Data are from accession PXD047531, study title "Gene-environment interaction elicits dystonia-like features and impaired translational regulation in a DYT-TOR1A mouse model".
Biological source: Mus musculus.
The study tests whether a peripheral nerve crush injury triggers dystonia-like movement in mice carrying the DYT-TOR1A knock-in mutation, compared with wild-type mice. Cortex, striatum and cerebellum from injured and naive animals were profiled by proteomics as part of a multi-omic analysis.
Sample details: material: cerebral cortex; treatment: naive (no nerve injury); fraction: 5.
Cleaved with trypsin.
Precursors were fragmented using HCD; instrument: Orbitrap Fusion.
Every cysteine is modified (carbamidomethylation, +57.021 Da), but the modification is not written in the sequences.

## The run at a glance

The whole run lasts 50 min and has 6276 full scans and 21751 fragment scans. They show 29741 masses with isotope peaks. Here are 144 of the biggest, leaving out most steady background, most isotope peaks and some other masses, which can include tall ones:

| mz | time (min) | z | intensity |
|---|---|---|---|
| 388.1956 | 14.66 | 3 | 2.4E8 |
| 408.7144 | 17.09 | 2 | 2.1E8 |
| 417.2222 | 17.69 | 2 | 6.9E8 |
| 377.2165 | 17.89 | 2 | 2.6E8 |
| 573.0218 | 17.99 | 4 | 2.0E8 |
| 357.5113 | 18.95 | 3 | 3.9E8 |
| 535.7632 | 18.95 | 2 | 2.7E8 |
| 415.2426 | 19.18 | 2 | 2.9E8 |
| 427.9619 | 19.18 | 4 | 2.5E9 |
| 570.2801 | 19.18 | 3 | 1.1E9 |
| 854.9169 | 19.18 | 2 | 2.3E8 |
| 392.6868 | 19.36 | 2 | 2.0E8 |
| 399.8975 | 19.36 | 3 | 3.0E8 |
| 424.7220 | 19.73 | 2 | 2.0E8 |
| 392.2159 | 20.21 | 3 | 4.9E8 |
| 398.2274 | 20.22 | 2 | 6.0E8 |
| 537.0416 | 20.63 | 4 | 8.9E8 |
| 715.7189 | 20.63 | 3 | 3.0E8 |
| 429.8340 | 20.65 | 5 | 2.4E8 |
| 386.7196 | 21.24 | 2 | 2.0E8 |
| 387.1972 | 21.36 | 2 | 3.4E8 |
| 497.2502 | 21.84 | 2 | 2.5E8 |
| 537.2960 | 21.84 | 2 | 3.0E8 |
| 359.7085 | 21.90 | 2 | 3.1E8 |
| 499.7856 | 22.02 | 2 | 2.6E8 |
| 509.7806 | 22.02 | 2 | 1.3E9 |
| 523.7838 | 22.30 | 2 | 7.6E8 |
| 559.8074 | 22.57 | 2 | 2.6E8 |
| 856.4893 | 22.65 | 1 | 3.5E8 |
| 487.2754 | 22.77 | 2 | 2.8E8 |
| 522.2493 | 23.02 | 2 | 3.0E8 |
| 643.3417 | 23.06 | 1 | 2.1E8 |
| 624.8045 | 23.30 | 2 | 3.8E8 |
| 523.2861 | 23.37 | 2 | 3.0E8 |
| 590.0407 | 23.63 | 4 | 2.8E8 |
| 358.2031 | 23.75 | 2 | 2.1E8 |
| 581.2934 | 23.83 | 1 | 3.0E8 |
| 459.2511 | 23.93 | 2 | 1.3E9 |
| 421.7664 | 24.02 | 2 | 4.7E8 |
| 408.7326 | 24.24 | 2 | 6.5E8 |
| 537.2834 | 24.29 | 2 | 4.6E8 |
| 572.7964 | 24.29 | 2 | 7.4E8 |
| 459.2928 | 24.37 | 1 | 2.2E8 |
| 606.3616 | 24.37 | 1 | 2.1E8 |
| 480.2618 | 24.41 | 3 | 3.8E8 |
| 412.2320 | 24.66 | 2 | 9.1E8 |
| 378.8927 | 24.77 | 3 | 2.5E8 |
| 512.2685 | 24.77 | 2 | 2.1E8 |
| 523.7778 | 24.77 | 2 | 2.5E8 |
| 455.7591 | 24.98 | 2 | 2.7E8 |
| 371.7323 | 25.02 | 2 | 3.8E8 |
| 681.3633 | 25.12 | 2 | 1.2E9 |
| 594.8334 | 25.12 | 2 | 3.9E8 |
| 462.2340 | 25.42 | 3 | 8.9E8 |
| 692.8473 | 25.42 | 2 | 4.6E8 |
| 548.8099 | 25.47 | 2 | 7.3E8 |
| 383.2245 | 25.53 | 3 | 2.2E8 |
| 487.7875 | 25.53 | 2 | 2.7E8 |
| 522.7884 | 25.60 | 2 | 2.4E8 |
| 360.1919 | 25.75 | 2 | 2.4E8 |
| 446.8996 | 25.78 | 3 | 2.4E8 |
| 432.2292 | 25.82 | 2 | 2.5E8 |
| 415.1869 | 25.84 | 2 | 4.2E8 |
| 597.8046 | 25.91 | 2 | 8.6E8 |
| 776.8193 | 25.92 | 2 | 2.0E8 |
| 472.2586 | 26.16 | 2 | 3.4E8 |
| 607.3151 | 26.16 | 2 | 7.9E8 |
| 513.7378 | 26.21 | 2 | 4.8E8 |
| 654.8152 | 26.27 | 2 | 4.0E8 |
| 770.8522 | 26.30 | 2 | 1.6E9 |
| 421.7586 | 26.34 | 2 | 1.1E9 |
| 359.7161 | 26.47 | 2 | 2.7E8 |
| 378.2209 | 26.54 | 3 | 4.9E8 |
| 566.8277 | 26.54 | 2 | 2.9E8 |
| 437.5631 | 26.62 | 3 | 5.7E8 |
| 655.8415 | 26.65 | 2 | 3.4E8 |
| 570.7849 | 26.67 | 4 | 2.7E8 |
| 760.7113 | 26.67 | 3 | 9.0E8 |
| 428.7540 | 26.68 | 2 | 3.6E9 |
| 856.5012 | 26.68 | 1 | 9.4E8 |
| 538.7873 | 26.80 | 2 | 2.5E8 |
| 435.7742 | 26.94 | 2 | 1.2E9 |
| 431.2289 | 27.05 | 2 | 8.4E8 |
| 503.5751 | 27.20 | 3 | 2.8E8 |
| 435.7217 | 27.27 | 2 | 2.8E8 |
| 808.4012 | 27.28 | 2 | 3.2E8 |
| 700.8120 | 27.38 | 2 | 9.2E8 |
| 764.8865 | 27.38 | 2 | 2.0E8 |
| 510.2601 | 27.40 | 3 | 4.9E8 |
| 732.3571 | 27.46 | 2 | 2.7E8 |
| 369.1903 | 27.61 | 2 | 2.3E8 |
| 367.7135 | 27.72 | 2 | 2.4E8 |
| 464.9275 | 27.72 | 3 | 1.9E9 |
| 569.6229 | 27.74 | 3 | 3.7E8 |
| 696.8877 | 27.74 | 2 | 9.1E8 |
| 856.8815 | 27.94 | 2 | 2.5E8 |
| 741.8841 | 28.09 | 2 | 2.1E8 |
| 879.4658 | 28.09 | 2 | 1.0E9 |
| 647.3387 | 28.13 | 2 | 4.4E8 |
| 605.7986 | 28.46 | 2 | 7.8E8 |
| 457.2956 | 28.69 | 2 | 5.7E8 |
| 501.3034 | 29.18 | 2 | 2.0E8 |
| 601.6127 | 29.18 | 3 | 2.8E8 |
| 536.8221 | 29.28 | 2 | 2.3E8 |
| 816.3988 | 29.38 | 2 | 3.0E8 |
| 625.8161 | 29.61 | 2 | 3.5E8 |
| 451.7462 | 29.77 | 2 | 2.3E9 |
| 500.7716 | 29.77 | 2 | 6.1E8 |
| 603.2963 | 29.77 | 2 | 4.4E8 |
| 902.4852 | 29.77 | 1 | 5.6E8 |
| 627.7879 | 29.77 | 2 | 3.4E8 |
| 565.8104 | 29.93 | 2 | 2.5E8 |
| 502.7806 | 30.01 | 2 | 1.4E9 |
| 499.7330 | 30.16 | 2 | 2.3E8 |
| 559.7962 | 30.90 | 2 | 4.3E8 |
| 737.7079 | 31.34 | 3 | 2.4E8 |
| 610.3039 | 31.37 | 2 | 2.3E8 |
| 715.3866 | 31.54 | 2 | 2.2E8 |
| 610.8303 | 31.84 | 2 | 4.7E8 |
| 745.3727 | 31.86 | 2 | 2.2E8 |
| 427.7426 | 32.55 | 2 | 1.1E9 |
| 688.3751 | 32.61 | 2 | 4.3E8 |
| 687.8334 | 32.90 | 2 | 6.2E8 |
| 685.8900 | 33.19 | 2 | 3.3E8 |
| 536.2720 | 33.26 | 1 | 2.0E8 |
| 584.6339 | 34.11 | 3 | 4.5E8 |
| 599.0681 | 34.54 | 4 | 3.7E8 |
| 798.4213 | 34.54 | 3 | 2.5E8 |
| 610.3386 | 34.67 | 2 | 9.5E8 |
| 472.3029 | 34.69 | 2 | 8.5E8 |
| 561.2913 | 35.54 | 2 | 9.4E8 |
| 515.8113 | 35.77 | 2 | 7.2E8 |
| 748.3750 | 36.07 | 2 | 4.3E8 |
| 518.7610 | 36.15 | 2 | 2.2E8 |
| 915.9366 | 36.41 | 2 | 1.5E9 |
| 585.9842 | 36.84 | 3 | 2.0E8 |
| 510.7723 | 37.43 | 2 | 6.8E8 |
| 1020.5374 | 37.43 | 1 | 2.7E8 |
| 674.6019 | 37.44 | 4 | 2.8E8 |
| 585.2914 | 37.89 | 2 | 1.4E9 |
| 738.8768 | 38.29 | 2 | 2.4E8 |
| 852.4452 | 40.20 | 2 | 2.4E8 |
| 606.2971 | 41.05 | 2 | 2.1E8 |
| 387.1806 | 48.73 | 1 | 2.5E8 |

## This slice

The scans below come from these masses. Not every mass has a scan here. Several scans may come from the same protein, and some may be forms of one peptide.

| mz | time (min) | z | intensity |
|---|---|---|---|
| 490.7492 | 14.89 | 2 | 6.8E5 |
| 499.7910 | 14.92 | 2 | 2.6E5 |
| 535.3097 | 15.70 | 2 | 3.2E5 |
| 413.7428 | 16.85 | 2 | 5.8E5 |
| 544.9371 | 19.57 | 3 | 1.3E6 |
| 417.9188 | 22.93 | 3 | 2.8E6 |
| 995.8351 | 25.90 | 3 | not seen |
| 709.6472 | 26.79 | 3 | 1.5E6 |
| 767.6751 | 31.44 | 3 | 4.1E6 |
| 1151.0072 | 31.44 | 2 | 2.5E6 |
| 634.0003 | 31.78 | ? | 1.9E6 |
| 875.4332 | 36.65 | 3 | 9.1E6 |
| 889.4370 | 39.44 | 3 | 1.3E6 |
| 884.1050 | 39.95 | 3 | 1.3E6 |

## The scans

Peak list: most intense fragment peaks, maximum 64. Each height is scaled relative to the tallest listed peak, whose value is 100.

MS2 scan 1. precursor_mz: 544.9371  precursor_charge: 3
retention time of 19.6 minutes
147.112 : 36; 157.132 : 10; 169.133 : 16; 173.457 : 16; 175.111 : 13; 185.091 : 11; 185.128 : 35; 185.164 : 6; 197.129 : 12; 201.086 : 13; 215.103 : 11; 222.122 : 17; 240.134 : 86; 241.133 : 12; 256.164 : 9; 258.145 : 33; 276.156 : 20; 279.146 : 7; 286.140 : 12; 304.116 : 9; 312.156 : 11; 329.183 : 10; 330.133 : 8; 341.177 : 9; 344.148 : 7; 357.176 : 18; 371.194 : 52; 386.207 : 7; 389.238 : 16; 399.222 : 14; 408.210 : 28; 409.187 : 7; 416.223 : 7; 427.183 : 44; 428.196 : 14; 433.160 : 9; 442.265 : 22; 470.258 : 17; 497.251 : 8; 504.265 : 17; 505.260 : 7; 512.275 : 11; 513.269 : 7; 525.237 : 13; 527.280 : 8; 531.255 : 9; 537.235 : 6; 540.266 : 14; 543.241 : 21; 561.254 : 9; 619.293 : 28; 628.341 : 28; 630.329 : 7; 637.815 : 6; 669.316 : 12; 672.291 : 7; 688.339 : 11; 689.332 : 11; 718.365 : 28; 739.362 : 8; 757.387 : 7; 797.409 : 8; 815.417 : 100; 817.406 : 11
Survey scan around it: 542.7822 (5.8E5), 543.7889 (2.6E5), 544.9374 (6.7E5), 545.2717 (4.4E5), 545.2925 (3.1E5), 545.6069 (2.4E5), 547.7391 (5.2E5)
Peptide call: EKTSDEKPVDDIEK
Confidence in the match: 99%
Identified fragments: y1 at 147.112, internal-PV-CO at 169.133, internal-PV at 197.129, b4-NH3 2+ at 215.103, b2-H2O at 240.134, b2 at 258.145, y2 at 276.156, internal-TSD at 304.116, internal-PVD at 312.156, internal-VDD at 330.133, b3-H2O at 341.177, internal-DDI at 344.148, y3 at 389.238, y7 2+ at 408.210, internal-PVDD at 427.183, internal-TSDE at 433.160, y4 at 504.265, internal-PVDDI at 540.266, b5-H2O at 543.241, b5 at 561.254, y5 at 619.293, y11 2+ at 637.815, b6-H2O at 672.291, y12 2+ at 688.339, y6 at 718.365, y7-H2O at 797.409, y7 at 815.417

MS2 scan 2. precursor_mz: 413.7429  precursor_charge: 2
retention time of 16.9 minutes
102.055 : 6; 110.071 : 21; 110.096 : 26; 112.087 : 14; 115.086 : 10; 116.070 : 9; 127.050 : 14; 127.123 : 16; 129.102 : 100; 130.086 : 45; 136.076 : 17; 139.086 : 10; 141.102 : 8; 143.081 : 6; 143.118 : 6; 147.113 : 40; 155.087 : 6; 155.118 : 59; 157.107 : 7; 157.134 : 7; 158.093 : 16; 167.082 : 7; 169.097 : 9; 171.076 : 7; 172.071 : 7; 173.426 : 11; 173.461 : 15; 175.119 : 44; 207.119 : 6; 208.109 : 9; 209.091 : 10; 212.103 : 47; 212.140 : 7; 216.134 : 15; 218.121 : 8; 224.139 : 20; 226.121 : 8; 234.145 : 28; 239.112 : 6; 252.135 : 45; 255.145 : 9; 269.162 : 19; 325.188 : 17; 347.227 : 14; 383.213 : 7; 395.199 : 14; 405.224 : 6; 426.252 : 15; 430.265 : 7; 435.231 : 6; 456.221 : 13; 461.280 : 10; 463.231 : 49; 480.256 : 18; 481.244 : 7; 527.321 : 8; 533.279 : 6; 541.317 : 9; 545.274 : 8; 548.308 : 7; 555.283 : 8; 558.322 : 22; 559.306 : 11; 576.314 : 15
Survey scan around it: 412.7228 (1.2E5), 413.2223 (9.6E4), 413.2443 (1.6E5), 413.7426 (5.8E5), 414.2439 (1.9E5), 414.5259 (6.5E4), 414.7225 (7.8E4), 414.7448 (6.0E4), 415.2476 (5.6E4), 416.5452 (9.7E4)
Peptide call: [Delta:H(2)C(2)]-KNPNLSK
Confidence in the match: 90%
Identified fragments: a1 at 127.123, y1-H2O at 129.102, y1-NH3 at 130.086, y1 at 147.113, b1 at 155.118, y2-H2O at 216.134, y2 at 234.145, b2-NH3 at 252.135, b2 at 269.162, internal-PNL at 325.188, y3 at 347.227, precursor-NH3 2+ at 405.224, b4-NH3 at 463.231, b4 at 480.256, y5 at 558.322, b5-NH3 at 576.314

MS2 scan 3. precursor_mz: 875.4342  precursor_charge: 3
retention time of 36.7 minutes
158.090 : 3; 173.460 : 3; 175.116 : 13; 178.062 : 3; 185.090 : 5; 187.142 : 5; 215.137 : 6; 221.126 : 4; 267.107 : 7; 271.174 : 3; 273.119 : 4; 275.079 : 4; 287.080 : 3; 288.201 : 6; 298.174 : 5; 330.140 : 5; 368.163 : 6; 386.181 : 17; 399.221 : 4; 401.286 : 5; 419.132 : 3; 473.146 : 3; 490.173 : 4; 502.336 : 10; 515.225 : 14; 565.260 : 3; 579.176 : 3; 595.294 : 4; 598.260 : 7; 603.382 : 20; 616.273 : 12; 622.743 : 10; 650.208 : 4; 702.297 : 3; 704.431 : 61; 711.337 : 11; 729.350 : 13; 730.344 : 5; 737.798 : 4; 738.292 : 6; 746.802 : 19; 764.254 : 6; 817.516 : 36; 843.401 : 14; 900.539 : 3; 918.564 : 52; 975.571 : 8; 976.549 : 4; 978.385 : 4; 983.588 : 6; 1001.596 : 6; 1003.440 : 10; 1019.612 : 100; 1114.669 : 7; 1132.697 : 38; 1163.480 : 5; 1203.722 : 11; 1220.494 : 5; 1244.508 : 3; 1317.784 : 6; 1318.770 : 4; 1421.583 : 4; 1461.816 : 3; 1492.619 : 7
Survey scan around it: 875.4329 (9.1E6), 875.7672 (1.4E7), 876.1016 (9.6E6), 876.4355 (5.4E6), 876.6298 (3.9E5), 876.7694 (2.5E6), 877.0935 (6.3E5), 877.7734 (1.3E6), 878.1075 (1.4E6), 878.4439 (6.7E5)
Peptide call: TFHETLNCCGSNALTTLTTTILR
Confidence in the match: 99%
Identified fragments: y1-NH3 at 158.090, y1 at 175.116, internal-TL-CO at 187.142, internal-TL at 215.137, a2 at 221.126, internal-HE at 267.107, y2-NH3 at 271.174, internal-SNA at 273.119, internal-NC at 275.079, y2 at 288.201, internal-GSNA at 330.140, b3 at 386.181, y3 at 401.286, internal-CGSN at 419.132, y4 at 502.336, b4 at 515.225, b5-H2O at 598.260, y5 at 603.382, b5 at 616.273, y6 at 704.431, b6-H2O at 711.337, b6 at 729.350, b13-H2O 2+ at 737.798, b13-NH3 2+ at 738.292, b13 2+ at 746.802, y7 at 817.516, b7 at 843.401, y8-H2O at 900.539, y8 at 918.564, y9-H2O at 1001.596, b8 at 1003.440, y9 at 1019.612, y10-H2O at 1114.669, y10 at 1132.697, b9 at 1163.480, y11 at 1203.722, b10 at 1220.494, y12 at 1317.784, b12 at 1421.583, y14 at 1461.816, b13 at 1492.619

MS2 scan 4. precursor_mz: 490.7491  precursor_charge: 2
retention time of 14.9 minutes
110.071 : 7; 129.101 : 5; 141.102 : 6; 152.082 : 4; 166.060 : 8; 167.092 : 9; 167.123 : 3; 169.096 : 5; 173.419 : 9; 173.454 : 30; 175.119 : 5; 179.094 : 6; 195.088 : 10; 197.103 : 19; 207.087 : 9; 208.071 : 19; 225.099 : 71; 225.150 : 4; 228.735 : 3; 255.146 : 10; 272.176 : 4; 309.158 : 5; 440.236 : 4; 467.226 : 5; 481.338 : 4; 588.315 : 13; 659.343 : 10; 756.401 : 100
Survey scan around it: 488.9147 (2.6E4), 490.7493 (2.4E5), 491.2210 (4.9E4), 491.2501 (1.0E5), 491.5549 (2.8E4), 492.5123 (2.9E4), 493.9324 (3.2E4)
Peptide call: SHPASASAPR
Confidence in the match: 99%
Identified fragments: imm. H at 110.071, internal-PA-CO at 141.102, internal-PA at 169.096, y1 at 175.119, a2 at 197.103, b2-H2O at 207.087, b2 at 225.099, y2-NH3 at 255.146, y2 at 272.176, y6 at 588.315, y7 at 659.343, y8 at 756.401

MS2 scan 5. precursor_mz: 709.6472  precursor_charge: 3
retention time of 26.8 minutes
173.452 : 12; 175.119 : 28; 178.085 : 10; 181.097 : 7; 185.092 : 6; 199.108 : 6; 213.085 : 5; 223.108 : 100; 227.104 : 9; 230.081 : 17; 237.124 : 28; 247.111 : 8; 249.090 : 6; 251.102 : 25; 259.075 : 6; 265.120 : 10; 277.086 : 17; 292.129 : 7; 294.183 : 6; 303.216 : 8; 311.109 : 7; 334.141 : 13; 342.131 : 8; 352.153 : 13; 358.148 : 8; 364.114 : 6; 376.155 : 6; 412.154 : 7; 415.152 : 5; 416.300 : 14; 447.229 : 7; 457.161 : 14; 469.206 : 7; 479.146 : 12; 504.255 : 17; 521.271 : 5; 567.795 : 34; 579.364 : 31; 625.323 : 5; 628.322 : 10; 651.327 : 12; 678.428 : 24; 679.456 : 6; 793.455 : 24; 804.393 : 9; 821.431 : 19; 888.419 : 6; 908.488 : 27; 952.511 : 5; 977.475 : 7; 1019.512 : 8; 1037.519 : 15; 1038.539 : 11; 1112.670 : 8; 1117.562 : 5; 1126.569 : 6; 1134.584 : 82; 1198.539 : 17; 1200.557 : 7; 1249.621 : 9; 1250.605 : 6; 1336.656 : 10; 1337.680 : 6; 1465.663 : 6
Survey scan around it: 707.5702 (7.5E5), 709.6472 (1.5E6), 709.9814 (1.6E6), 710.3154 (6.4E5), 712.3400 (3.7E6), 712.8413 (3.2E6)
Peptide call: SYTYM[Oxidation]ESDPEDDVYLKR
Confidence in the match: 99%
Identified fragments: y1 at 175.119, internal-PE-CO at 199.108, a2 at 223.108, internal-PE at 227.104, internal-YT-CO at 237.124, internal-YT-H2O at 247.111, internal-M[Oxidation]E-CO at 249.090, b2 at 251.102, internal-M[Oxidation]E-H2O at 259.075, internal-YT at 265.120, internal-M[Oxidation]E at 277.086, y2 at 303.216, internal-YM[Oxidation] at 311.109, b3-H2O at 334.141, internal-DPE at 342.131, b3 at 352.153, internal-TYM[Oxidation] at 412.154, y3 at 416.300, internal-DPED at 457.161, internal-M[Oxidation]ESD at 479.146, y9 2+ at 567.795, y4 at 579.364, y5 at 678.428, y6 at 793.455, y7 at 908.488, y8-H2O at 1019.512, y8 at 1037.519, y9-NH3 at 1117.562, y9 at 1134.584, y10 at 1249.621, y11 at 1336.656, y12 at 1465.663

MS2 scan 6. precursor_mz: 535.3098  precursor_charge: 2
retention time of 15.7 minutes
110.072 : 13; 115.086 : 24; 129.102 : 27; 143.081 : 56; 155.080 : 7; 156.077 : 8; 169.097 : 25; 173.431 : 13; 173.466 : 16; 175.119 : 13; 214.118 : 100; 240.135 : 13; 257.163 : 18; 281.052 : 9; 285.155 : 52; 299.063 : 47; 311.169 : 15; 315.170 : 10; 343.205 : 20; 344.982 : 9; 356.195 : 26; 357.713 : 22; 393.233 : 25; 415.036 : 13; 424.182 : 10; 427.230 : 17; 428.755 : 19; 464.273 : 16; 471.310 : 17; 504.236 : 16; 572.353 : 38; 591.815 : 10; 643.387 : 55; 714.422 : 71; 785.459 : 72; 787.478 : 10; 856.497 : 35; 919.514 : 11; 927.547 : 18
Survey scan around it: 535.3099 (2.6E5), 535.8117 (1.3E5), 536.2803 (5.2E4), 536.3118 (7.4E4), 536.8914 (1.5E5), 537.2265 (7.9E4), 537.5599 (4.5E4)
Peptide call: AAAAAAATKPAR
Confidence in the match: 99%
Identified fragments: a2 at 115.086, b2 at 143.081, internal-PA at 169.097, y1 at 175.119, b3 at 214.118, b4 at 285.155, y3 at 343.205, b5 at 356.195, y7 2+ at 357.713, y8 2+ at 393.233, b6 at 427.230, y9 2+ at 428.755, y10 2+ at 464.273, y4 at 471.310, y5 at 572.353, y6 at 643.387, y7 at 714.422, y8 at 785.459, y9 at 856.497, y10 at 927.547

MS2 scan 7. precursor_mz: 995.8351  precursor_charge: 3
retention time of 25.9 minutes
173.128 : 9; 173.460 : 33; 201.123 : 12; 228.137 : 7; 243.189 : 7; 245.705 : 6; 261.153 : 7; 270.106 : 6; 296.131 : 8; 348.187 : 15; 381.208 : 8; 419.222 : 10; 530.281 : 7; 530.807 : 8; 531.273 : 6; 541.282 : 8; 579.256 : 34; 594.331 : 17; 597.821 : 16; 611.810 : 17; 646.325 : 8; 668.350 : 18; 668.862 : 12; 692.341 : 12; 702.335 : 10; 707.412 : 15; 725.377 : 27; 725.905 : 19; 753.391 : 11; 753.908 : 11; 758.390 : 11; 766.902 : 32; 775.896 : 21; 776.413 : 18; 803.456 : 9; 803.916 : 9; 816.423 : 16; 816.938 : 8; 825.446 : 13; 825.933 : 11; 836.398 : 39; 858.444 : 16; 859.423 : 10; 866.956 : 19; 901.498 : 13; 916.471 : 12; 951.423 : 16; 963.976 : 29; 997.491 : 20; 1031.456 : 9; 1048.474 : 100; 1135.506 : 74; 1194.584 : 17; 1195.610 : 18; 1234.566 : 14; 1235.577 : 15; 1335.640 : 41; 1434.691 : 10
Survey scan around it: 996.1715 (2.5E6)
Peptide call: no peptide assigned

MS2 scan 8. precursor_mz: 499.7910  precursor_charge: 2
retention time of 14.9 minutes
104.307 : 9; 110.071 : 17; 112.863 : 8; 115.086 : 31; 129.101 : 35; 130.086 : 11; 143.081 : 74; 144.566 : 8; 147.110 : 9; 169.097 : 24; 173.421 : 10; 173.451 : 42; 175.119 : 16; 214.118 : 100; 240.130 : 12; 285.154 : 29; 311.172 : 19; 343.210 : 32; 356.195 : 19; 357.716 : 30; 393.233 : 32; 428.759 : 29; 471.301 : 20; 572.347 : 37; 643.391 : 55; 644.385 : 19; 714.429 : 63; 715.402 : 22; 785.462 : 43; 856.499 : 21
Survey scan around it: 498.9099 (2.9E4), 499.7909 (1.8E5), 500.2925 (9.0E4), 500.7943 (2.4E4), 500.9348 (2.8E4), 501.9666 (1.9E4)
Relative to scan 6, the neutral mass is about 71.04 Da lighter. Recurring here: scan 6's y5, y6, y7, y7 2+, y8, y8 2+, y9 and y9 2+.
Peptide call: AAAAAATKPAR
Confidence in the match: 99%
Identified fragments: a2 at 115.086, b2 at 143.081, internal-PA at 169.097, y1 at 175.119, b3 at 214.118, b4 at 285.154, y3 at 343.210, b5 at 356.195, y7 2+ at 357.716, y8 2+ at 393.233, y9 2+ at 428.759, y4 at 471.301, y5 at 572.347, y6 at 643.391, y7 at 714.429, y8 at 785.462, y9 at 856.499

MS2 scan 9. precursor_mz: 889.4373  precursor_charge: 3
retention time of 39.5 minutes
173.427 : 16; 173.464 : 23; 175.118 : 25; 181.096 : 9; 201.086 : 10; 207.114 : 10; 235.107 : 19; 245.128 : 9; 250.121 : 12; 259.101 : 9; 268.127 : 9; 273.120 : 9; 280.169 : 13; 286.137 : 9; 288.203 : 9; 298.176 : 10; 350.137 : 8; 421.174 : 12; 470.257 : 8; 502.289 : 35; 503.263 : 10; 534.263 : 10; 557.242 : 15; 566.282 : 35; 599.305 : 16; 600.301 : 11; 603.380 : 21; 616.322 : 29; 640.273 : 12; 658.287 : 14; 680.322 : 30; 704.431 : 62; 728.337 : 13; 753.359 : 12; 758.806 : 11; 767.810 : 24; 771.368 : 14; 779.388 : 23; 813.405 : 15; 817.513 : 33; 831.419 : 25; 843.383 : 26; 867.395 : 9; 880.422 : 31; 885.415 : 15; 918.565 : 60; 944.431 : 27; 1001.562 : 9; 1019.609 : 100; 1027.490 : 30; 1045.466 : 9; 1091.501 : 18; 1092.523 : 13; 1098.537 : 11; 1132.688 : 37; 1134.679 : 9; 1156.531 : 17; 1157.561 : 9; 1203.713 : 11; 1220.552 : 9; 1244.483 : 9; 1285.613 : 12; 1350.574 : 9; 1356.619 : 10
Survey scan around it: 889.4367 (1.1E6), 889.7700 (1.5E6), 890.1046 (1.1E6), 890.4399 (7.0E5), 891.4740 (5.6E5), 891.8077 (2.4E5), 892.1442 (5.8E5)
Relative to scan 3, this peptide measures about 42.01 Da heavier. The peaks in common include that scan's y2, y5, y6, y7, y8, y9, y10 and y11. Shifted by that mass, divided by the ion's charge: scan 3's b4 to 557.242, b5 to 658.287, b6 to 771.368, b7 to 885.415, b13 2+ to 767.810.
Peptide call: [Acetyl]-TFHETLNCCGSNALTTLTTTILR
Confidence in the match: 85%
Lower-ranked matches: another sequence or form (confidence 15%)
Identified fragments: y1 at 175.118, b2-H2O at 273.120, y2 at 288.203, b4 at 557.242, y5 at 603.380, b5-H2O at 640.273, b5 at 658.287, y6 at 704.431, b6-H2O at 753.359, b13-H2O 2+ at 758.806, b13 2+ at 767.810, b6 at 771.368, y7 at 817.513, b7-H2O at 867.395, b7 at 885.415, y8 at 918.565, y9 at 1019.609, y10 at 1132.688, y11 at 1203.713, b10-H2O at 1244.483

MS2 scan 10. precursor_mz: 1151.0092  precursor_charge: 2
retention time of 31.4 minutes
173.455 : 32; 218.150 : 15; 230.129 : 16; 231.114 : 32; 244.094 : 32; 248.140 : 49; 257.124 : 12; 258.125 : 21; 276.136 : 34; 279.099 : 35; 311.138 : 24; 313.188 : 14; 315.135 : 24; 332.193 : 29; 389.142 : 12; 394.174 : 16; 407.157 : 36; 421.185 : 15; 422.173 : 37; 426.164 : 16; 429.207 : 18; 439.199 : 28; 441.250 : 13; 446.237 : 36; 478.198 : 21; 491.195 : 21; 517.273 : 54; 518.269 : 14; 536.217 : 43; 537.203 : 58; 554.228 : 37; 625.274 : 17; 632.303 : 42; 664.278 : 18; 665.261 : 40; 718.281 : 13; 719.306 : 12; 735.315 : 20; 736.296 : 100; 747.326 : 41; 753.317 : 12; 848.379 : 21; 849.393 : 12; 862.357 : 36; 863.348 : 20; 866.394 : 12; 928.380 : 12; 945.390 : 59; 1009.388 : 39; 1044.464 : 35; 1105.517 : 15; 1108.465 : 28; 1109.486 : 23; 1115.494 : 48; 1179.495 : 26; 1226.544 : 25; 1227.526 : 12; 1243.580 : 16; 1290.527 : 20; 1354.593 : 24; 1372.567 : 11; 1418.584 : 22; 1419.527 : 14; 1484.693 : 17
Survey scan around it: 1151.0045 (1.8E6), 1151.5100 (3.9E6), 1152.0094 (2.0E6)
Peptide call: QFYDQALQQAVM[Oxidation]DDDANNAK
Confidence in the match: 99%
Identified fragments: y2 at 218.150, internal-DQ at 244.094, a2 at 248.140, internal-QQ at 257.124, b2-H2O at 258.125, b2 at 276.136, internal-YD at 279.099, internal-FY at 311.138, internal-QAL at 313.188, y3 at 332.193, internal-YDQ at 407.157, b3-H2O at 421.185, b3-NH3 at 422.173, internal-FYD at 426.164, y4-NH3 at 429.207, b3 at 439.199, y4 at 446.237, internal-YDQA at 478.198, y5 at 517.273, b4-H2O at 536.217, b4-NH3 at 537.203, b4 at 554.228, y6 at 632.303, b5-H2O at 664.278, b5-NH3 at 665.261, b6-H2O at 735.315, b6-NH3 at 736.296, y7 at 747.326, b6 at 753.317, b7-NH3 at 849.393, y8 at 862.357, b7 at 866.394, y9-CH4SO at 945.390, y9 at 1009.388, y10-CH4SO at 1044.464, y10 at 1108.465, y11-CH4SO at 1115.494, y11 at 1179.495, y12-NH3 at 1290.527, y13-NH3 at 1418.584, y14-CH4SO at 1484.693

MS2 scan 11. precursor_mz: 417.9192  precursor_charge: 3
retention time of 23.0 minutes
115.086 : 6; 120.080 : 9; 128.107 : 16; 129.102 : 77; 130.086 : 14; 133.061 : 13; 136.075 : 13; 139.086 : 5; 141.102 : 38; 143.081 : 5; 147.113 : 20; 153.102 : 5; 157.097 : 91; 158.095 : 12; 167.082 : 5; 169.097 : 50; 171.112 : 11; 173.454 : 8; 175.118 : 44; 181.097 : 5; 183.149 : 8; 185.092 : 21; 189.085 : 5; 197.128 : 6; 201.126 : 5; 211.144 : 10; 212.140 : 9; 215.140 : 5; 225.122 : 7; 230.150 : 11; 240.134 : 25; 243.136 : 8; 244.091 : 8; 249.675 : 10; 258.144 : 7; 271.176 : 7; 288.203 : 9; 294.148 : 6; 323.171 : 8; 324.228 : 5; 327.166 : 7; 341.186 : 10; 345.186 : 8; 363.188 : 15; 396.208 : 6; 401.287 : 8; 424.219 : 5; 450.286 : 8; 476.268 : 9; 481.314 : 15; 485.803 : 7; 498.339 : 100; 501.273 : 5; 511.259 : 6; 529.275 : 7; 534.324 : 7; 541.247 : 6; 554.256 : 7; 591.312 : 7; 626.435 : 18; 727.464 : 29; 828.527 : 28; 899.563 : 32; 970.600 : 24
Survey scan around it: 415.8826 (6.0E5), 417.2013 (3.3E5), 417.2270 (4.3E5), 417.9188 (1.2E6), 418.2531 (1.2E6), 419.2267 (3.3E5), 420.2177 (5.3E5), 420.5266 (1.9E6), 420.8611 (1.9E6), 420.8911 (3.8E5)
Peptide call: SPPAATTKPLLR
Confidence in the match: 99%
Identified fragments: internal-AA-CO at 115.086, internal-PA-CO at 141.102, internal-AA at 143.081, a2 at 157.097, y1-NH3 at 158.095, b2-H2O at 167.082, internal-PA at 169.097, y1 at 175.118, internal-PL-CO at 183.149, b2 at 185.092, internal-PL at 211.144, internal-TK-H2O at 212.140, internal-TK at 230.150, internal-PAA at 240.134, y4 2+ at 249.675, y2-NH3 at 271.176, y2 at 288.203, internal-PLL at 324.228, y3 at 401.287, b5 at 424.219, y8 2+ at 450.286, y4-NH3 at 481.314, y9 2+ at 485.803, y4 at 498.339, y10 2+ at 534.324, y5 at 626.435, y7 at 828.527, y8 at 899.563, y9 at 970.600

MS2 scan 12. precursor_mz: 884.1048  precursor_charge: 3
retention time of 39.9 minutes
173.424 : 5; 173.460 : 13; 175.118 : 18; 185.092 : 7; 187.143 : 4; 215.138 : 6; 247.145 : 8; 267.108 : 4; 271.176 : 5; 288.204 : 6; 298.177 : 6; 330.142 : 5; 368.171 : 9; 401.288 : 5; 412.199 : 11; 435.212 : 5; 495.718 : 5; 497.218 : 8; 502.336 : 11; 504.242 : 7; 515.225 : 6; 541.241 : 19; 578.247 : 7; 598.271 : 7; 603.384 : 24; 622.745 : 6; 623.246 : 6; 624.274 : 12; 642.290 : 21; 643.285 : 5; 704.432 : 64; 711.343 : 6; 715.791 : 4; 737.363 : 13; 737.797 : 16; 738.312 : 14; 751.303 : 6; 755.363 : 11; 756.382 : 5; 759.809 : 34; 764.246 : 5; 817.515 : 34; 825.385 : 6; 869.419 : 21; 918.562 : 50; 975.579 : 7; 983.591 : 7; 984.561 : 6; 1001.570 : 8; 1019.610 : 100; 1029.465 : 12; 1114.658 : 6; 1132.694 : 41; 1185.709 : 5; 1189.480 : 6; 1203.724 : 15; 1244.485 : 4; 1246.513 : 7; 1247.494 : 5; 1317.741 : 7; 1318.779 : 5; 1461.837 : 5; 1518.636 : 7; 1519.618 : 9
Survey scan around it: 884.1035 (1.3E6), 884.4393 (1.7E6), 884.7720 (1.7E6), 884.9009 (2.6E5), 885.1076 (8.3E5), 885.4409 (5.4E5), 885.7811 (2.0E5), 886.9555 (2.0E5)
Against scan 3, the neutral mass is about 26.01 Da heavier. The peaks in common include that scan's y5, y6, y7, y8, y9, y10, y11 and y14. Shifted by that mass: scan 3's b3 to 412.199, b4 to 541.241, b5 to 642.290, b7 to 869.419, b9 to 1189.480.
Peptide call: [Delta:H(2)C(2)]-TFHETLNCCGSNALTTLTTTILR
Confidence in the match: 85%
Lower-ranked matches: another sequence or form (confidence 15%)
Identified fragments: y1 at 175.118, internal-TL-CO at 187.143, internal-TL at 215.138, a2 at 247.145, internal-HE at 267.108, y2-NH3 at 271.176, y2 at 288.204, internal-GSNA at 330.142, y3 at 401.288, b3 at 412.199, b7 2+ at 435.212, y4 at 502.336, b8 2+ at 515.225, b4 at 541.241, y5 at 603.384, b5-H2O at 624.274, b5 at 642.290, y6 at 704.432, b6-H2O at 737.363, b13-NH3 2+ at 751.303, b13 2+ at 759.809, y7 at 817.515, b7 at 869.419, y8 at 918.562, y9 at 1019.610, y10 at 1132.694, y11-H2O at 1185.709, b9 at 1189.480, y11 at 1203.724, b10 at 1246.513, y14 at 1461.837

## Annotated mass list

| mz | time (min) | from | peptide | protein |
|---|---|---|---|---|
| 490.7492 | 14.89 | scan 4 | SHPASASAPR | Paqr9 |
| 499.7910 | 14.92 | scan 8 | AAAAAATKPAR | Mrpl1 |
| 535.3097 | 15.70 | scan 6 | AAAAAAATKPAR | Mrpl1 |
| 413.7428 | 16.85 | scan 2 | [Delta:H(2)C(2)]-KNPNLSK | Psmd8 |
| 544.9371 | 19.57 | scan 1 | EKTSDEKPVDDIEK | Mrpl1 |
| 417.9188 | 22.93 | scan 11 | SPPAATTKPLLR | Paqr9 |
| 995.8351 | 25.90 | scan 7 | unlabelled | - |
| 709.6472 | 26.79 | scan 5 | SYTYM[Oxidation]ESDPEDDVYLKR | Mrpl1 |
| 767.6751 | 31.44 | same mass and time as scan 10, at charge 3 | QFYDQALQQAVM[Oxidation]DDDANNAK | Cd81 |
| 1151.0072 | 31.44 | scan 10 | QFYDQALQQAVM[Oxidation]DDDANNAK | Cd81 |
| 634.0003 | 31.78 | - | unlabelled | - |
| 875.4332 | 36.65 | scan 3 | TFHETLNCCGSNALTTLTTTILR | Cd81 |
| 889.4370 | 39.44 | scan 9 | [Acetyl]-TFHETLNCCGSNALTTLTTTILR | Cd81 |
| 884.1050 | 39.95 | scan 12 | [Delta:H(2)C(2)]-TFHETLNCCGSNALTTLTTTILR | Cd81 |

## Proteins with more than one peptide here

- Scans 1, 5, 6 and 8: 4 peptides of Large ribosomal subunit protein uL1m (Mrpl1, Q99N96). These scans cover residues 44-55, 63-76 and 79-95 of its 336 residues.
- Scans 3, 9, 10 and 12: 2 peptides of CD81 antigen (Cd81, P35762). These scans cover residues 125-144 and 149-171 of its 236 residues.
- Scans 4 and 11: 2 peptides of Membrane progesterone receptor epsilon (Paqr9, Q6TCG2). These scans cover residues 23-44 of its 375 residues.